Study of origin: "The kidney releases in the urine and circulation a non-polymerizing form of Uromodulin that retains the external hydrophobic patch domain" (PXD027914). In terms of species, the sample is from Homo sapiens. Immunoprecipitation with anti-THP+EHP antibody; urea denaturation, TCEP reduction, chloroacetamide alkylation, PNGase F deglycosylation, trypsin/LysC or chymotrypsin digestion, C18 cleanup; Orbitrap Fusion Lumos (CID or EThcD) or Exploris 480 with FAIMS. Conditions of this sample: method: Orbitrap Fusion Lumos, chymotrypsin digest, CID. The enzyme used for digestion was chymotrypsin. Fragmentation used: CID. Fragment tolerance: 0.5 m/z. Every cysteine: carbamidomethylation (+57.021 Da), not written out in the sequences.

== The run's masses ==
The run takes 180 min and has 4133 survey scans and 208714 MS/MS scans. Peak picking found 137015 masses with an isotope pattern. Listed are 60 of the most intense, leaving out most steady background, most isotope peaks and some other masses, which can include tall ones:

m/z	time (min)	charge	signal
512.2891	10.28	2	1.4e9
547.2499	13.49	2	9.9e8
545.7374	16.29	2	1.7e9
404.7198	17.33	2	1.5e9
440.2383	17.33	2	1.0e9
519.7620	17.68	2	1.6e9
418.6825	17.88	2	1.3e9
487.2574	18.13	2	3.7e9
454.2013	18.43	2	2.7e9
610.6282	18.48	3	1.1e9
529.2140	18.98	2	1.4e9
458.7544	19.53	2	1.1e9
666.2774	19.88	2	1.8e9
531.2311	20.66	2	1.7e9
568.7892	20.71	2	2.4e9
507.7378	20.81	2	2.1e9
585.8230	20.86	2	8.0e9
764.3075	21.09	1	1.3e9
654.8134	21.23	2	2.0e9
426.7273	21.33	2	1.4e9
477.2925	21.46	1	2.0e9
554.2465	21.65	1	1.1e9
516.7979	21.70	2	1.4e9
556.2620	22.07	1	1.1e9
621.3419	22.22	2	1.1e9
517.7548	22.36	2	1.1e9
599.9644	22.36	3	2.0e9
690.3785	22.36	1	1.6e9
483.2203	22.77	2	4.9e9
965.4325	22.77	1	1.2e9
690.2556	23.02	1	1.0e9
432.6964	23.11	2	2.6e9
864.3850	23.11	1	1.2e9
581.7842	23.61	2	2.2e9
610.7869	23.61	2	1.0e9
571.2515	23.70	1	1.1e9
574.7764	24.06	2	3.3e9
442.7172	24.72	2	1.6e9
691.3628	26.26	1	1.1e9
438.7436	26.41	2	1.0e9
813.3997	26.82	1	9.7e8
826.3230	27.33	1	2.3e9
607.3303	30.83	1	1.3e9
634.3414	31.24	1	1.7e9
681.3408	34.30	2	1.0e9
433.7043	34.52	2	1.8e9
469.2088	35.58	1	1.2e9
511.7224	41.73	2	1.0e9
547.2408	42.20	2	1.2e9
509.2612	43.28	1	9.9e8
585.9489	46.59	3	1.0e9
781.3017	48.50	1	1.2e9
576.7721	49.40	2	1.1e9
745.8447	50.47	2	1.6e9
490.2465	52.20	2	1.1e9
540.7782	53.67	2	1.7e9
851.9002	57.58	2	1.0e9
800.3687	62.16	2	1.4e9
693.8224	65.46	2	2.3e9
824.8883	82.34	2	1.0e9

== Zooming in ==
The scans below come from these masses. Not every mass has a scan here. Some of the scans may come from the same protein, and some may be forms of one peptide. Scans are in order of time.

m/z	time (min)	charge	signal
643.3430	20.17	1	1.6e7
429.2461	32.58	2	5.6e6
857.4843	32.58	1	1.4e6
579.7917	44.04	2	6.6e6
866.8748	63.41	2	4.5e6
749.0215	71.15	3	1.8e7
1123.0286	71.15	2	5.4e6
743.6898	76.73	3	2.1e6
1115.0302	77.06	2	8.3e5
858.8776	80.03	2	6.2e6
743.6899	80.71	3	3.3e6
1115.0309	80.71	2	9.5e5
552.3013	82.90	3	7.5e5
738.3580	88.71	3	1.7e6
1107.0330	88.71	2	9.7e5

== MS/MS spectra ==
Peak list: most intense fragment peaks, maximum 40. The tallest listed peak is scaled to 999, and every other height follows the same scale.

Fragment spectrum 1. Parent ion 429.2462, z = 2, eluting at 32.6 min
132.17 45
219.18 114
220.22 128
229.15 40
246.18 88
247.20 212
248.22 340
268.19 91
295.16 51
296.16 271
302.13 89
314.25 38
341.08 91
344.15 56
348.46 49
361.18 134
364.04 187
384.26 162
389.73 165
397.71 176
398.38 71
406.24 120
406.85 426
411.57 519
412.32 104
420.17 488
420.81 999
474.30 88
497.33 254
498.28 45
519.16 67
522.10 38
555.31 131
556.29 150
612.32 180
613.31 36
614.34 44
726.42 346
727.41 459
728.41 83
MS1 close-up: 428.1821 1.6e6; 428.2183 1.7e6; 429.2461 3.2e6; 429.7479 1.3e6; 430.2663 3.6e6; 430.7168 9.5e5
What each peak is: 132.17: y1, 229.15: y2-NH3, 246.18: y2, 268.19: b2-NH3, 344.15: y3-NH3, 361.18: y3, 384.26: b3, 420.17: precursor-H2O^2+, 474.30: y4, 497.33: b4, 498.28: b4 13C, 555.31: y5-H2O, 556.29: y5-NH3, 612.32: b5, 613.31: b5 13C, 726.42: b6
Peptide call: RQVLDNL 0.98

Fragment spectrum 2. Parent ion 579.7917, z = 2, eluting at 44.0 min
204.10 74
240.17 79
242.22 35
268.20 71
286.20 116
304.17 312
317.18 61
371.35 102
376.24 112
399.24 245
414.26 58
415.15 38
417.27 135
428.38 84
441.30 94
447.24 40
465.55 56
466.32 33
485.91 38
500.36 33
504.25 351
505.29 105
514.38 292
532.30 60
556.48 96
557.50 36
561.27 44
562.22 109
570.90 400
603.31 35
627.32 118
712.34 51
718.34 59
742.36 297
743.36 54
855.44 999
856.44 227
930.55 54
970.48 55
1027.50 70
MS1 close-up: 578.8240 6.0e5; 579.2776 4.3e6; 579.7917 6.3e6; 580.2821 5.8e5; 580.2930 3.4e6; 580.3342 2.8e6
What each peak is: 268.20: b2-NH3, 286.20: y3-H2O, 304.17: y3, 399.24: y4-H2O, 417.27: y4, 428.38: b8^2+, 441.30: b4, 514.38: b10^2+ or y5-H2O, 532.30: y5, 556.48: b5, 557.50: b5 13C, 570.90: precursor-H2O^2+, 603.31: y6, 627.32: b6, 718.34: y7, 742.36: b7, 743.36: b7 13C, 855.44: b8, 970.48: b9, 1027.50: b10
Peptide call: RQGVDADIN[Deamidated]GL 0.99

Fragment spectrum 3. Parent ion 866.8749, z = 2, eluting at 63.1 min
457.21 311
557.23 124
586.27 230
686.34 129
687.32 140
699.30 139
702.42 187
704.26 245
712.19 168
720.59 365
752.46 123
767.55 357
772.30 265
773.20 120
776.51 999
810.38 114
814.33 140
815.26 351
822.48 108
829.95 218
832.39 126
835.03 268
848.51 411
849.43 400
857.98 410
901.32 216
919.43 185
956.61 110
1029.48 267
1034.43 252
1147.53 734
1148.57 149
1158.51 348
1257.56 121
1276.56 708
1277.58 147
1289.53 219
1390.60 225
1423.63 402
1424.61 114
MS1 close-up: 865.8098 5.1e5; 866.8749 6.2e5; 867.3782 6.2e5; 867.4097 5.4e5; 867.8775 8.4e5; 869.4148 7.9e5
What each peak is: 457.21: y3, 557.23: b5-H2O, 586.27: y4, 686.34: b6-H2O, 687.32: b6-NH3, 699.30: y5, 704.26: b6, 752.46: y12^2+, 776.51: b13^2+, 814.33: y6, 832.39: b7, 857.98: precursor-H2O^2+, 901.32: y7, 919.43: b8, 1029.48: y8, 1034.43: b9, 1147.53: b10, 1148.57: b10 13C, 1158.51: y9, 1276.56: b11, 1277.58: b11 13C, 1289.53: y10, 1390.60: y11, 1423.63: b12, 1424.61: b12 13C
Peptide call: DNLTMEKSDLEM[Oxidation]QY 0.99

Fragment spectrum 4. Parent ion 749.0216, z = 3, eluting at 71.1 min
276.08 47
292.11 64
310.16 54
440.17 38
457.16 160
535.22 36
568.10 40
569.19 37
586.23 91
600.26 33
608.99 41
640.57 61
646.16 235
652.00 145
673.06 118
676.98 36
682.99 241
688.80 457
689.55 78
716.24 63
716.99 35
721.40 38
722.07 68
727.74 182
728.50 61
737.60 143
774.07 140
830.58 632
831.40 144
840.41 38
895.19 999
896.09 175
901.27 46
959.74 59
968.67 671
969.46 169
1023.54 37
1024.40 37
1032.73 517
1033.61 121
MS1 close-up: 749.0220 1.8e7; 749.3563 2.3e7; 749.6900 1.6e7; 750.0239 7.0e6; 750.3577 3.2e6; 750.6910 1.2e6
Against scan 3, this peptide measures about 512.31 Da heavier. Recurring here: that scan's y3, y4 and y7. Shifted by that mass, divided by the ion's charge: scan 3's b13^2+ to 1032.73 (b17^2+ here).
What each peak is: 292.11: y2-H2O, 310.16: y2, 440.17: y3-NH3, 457.16: y3, 586.23: y4, 608.99: b10^2+, 646.16: b16^3+, 673.06: b11^2+, 688.80: b17^3+, 774.07: b13^2+, 830.58: b14^2+, 895.19: b15^2+, 901.27: y7, 968.67: b16^2+, 1023.54: b17-H2O^2+, 1032.73: b17^2+
Peptide call: RQVLDNLTM[Oxidation]EKSDLEM[Oxidation]QY 0.90

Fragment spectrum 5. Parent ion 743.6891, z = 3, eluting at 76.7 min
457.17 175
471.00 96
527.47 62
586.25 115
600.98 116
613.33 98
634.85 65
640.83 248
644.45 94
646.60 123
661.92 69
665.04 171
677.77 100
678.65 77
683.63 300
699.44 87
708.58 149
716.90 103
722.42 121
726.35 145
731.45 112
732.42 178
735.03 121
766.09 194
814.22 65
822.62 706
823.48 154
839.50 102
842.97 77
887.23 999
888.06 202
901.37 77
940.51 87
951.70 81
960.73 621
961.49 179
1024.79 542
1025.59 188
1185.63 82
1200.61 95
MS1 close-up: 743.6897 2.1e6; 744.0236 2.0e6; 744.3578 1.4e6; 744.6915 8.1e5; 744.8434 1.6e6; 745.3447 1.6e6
Relative to scan 4, this peptide measures about 16.00 Da lighter. Shared peaks include that scan's y3, y4 and y7. Shifted by that mass, divided by the ion's charge: scan 4's b10^2+ to 600.98, b11^2+ to 665.04, b13^2+ to 766.09, b14^2+ to 822.62, b15^2+ to 887.23.
What each peak is: 457.17: y3, 471.00: b8^2+, 527.47: b9-H2O^2+, 586.25: y4, 600.98: b10^2+, 640.83: b16^3+, 665.04: b11^2+, 683.63: b17^3+, 699.44: y5 or b12-H2O^2+, 708.58: b12^2+, 726.35: b6, 766.09: b13^2+, 814.22: y6, 822.62: b14^2+, 839.50: b7, 887.23: b15^2+, 901.37: y7, 940.51: b8, 951.70: b16-H2O^2+, 960.73: b16^2+, 1024.79: b17^2+, 1200.61: b10
Peptide call: RQVLDNLTMEKSDLEM[Oxidation]QY 0.99

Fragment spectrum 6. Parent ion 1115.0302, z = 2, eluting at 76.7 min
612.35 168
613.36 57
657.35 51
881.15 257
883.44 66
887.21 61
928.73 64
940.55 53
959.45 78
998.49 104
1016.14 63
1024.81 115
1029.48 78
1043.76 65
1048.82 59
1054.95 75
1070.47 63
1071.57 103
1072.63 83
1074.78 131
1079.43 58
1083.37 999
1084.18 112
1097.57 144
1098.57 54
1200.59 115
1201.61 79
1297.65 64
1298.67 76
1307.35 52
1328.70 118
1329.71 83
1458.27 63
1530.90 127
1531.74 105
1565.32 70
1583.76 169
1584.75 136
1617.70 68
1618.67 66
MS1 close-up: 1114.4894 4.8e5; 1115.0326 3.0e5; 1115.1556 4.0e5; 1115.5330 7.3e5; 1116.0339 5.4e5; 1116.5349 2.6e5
Same neutral mass as scan 5, in a different charge state and at about the same time. Shared peaks include scan 5's b8, b10 and b17^2+.
What each peak is: 612.35: b5, 613.36: b5 13C, 883.44: y7-H2O, 940.55: b8, 1024.81: b17^2+, 1029.48: y8, 1071.57: b9, 1072.63: b9 13C, 1200.59: b10, 1201.61: b10 13C, 1328.70: b11, 1329.71: b11 13C, 1530.90: b13, 1531.74: b13 13C, 1617.70: y13, 1618.67: y13 13C
Peptide call: RQVLDNLTMEKSDLEM[Oxidation]QY 0.90

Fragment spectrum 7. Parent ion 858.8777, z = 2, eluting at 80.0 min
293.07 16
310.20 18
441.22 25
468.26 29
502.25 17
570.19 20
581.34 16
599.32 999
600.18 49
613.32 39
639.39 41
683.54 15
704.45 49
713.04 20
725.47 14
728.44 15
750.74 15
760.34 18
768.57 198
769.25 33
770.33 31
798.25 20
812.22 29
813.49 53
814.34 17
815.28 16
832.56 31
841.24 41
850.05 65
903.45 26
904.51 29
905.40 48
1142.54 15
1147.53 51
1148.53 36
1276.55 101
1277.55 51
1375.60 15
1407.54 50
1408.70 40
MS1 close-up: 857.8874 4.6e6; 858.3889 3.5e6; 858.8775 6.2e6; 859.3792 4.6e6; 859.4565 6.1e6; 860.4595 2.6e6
Against scan 3, the neutral mass is about 15.99 Da lighter. Recurring here: that scan's b7, b10 and b11. Moved by the same mass, divided by the ion's charge: that scan's b12 to 1407.54, b13^2+ to 768.57, y3 to 441.22, y4 to 570.19.
What each peak is: 310.20: y2, 441.22: y3, 570.19: y4, 768.57: b13^2+, 832.56: b7, 850.05: precursor-H2O^2+, 1147.53: b10, 1148.53: b10 13C, 1276.55: b11, 1277.55: b11 13C, 1407.54: b12, 1408.70: b12 13C
Peptide call: DNLTMEKSDLEMQY 0.99

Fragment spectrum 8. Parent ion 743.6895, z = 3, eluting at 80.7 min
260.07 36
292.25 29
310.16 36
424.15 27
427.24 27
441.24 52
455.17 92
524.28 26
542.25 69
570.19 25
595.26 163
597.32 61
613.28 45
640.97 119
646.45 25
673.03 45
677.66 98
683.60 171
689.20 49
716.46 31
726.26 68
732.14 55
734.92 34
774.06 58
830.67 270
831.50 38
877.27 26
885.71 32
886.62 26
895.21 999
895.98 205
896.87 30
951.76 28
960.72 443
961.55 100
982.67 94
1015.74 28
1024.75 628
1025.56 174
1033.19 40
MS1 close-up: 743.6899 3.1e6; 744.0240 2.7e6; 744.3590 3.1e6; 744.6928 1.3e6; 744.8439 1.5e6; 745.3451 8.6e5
The same precursor as scan 5, but 4 min later. A modification may sit on another residue here, which would move the fragments between the two sites. Recurring here: that scan's b6, b16^2+, b16^3+ and b17^2+.
What each peak is: 292.25: y2-H2O, 310.16: y2, 424.15: y3-NH3, 441.24: y3, 570.19: y4, 595.26: b5-NH3, 640.97: b16^3+, 673.03: b11^2+, 683.60: b17^3+ or y5, 716.46: b12^2+, 726.26: b6, 774.06: b13^2+, 830.67: b14^2+, 895.21: b15^2+, 960.72: b16^2+, 1024.75: b17^2+
Peptide call: RQVLDNLTM[Oxidation]EKSDLEMQY 0.90

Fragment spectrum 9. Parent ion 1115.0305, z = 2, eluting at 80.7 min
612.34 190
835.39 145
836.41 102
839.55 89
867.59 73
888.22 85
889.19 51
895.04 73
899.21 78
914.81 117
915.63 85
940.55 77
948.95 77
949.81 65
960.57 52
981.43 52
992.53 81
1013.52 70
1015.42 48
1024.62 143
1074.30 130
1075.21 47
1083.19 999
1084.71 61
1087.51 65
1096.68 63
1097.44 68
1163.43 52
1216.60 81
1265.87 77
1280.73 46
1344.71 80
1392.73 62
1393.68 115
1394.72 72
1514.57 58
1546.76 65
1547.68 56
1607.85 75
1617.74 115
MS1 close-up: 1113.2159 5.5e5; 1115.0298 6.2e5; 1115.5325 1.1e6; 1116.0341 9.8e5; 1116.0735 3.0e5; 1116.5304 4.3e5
The same neutral mass as scan 8, at another charge and at about the same time. Recurring here: scan 8's b15^2+, b16^2+ and b17^2+.
What each peak is: 612.34: b5, 839.55: b7, 895.04: b15^2+, 940.55: b8, 960.57: b16^2+, 1013.52: y8, 1024.62: b17^2+, 1087.51: b9, 1216.60: b10, 1344.71: b11, 1546.76: b13, 1547.68: b13 13C, 1617.74: y13
Peptide call: RQVLDNLTM[Oxidation]EKSDLEMQY 0.99

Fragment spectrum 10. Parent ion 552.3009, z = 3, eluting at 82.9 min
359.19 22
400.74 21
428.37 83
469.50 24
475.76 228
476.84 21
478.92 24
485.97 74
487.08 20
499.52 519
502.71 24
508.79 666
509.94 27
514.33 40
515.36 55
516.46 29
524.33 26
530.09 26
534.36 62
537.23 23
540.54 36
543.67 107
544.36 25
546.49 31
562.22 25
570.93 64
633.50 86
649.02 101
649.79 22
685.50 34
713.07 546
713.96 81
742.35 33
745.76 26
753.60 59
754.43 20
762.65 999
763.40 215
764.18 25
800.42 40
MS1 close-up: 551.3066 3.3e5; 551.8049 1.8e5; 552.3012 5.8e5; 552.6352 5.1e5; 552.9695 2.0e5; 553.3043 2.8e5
Against scan 2, the neutral mass is about 496.31 Da heavier. Shared peaks include scan 2's b7 and b8^2+. Moved by the same mass: scan 2's y3 to 800.42 (y7 here).
What each peak is: 359.19: y3, 400.74: y7^2+, 428.37: b8^2+, 475.76: b13^3+, 508.79: b14^3+, 515.36: y4, 570.93: b11^2+, 649.02: b12^2+, 685.50: y6, 713.07: b13^2+, 742.35: b7, 762.65: b14^2+, 800.42: y7
Peptide call: RQGVDADIN[Deamidated]GLRQVL 0.98

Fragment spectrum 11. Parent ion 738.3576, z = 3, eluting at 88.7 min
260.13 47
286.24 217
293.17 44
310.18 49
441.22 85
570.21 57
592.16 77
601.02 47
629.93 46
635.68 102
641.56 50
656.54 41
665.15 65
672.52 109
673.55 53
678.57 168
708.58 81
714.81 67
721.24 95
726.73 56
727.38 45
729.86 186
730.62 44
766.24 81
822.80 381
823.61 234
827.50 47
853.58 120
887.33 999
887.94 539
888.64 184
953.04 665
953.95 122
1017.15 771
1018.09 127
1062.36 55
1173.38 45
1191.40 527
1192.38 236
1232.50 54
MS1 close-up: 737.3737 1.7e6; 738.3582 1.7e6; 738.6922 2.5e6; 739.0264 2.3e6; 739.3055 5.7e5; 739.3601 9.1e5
Compared with scan 5, this peptide measures about 15.99 Da lighter. Shared peaks include that scan's b10^2+, b12^2+, b13^2+, b14^2+ and b15^2+. Moved by the same mass, divided by the ion's charge: that scan's b16^3+ to 635.68, y3 to 441.22, y4 to 570.21.
What each peak is: 293.17: y2-NH3, 310.18: y2, 441.22: y3, 570.21: y4, 601.02: b10^2+, 635.68: b16^3+, 708.58: b12^2+, 766.24: b13^2+, 822.80: b14^2+, 887.33: b15^2+
Peptide call: RQVLDNLTMEKSDLEMQY 0.90

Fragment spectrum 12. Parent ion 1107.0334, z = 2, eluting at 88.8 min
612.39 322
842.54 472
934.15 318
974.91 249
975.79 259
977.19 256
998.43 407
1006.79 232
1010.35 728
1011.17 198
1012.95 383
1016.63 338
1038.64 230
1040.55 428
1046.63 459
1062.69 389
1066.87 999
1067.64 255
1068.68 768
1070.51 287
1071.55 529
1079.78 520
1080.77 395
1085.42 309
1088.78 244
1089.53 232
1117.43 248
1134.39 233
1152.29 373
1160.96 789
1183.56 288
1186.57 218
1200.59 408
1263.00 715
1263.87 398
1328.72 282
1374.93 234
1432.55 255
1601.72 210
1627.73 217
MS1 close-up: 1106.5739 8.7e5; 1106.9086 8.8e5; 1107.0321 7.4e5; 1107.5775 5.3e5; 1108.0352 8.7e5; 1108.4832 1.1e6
Relative to scan 6, the neutral mass is about 15.99 Da lighter. Recurring here: scan 6's b5, b9, b10 and b11. Moved by the same mass, divided by the ion's charge: that scan's b17^2+ to 1016.63, y13 to 1601.72.
What each peak is: 612.39: b5, 1016.63: b17^2+, 1071.55: b9, 1183.56: b10-NH3, 1200.59: b10, 1328.72: b11, 1601.72: y13
Peptide call: RQVLDNLTMEKSDLEMQY 0.90

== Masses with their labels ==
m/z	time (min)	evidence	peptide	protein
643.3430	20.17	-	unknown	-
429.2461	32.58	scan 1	RQVLDNL	KRT9 (or a close relative), a contaminant
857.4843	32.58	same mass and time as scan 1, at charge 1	RQVLDNL	KRT9 (or a close relative), a contaminant
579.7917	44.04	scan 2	RQGVDADIN[Deamidated]GL	KRT9 (or a close relative), a contaminant
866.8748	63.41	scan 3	DNLTMEKSDLEM[Oxidation]QY	KRT9 (or a close relative), a contaminant
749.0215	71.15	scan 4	RQVLDNLTM[Oxidation]EKSDLEM[Oxidation]QY	KRT9 (or a close relative), a contaminant
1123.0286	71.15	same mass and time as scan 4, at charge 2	RQVLDNLTM[Oxidation]EKSDLEM[Oxidation]QY	KRT9 (or a close relative), a contaminant
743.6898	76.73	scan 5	RQVLDNLTMEKSDLEM[Oxidation]QY	KRT9 (or a close relative), a contaminant
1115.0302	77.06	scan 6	RQVLDNLTMEKSDLEM[Oxidation]QY	KRT9 (or a close relative), a contaminant
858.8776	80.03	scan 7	DNLTMEKSDLEMQY	KRT9 (or a close relative), a contaminant
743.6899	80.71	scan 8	RQVLDNLTM[Oxidation]EKSDLEMQY	KRT9 (or a close relative), a contaminant
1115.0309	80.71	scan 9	RQVLDNLTM[Oxidation]EKSDLEMQY	KRT9 (or a close relative), a contaminant
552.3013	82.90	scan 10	RQGVDADIN[Deamidated]GLRQVL	KRT9 (or a close relative), a contaminant
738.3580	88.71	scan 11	RQVLDNLTMEKSDLEMQY	KRT9 (or a close relative), a contaminant
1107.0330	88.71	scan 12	RQVLDNLTMEKSDLEMQY	KRT9 (or a close relative), a contaminant

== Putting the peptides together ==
- Scans 1, 2, 3, 4, 5, 6, 7, 8, 9, 10, 11 and 12: 5 peptides of Keratin, type I cytoskeletal 9 (KRT9, P35527), a common contaminant. These scans cover residues 250-278 of its 623 residues. 1 of the peptides could also come from a close relative.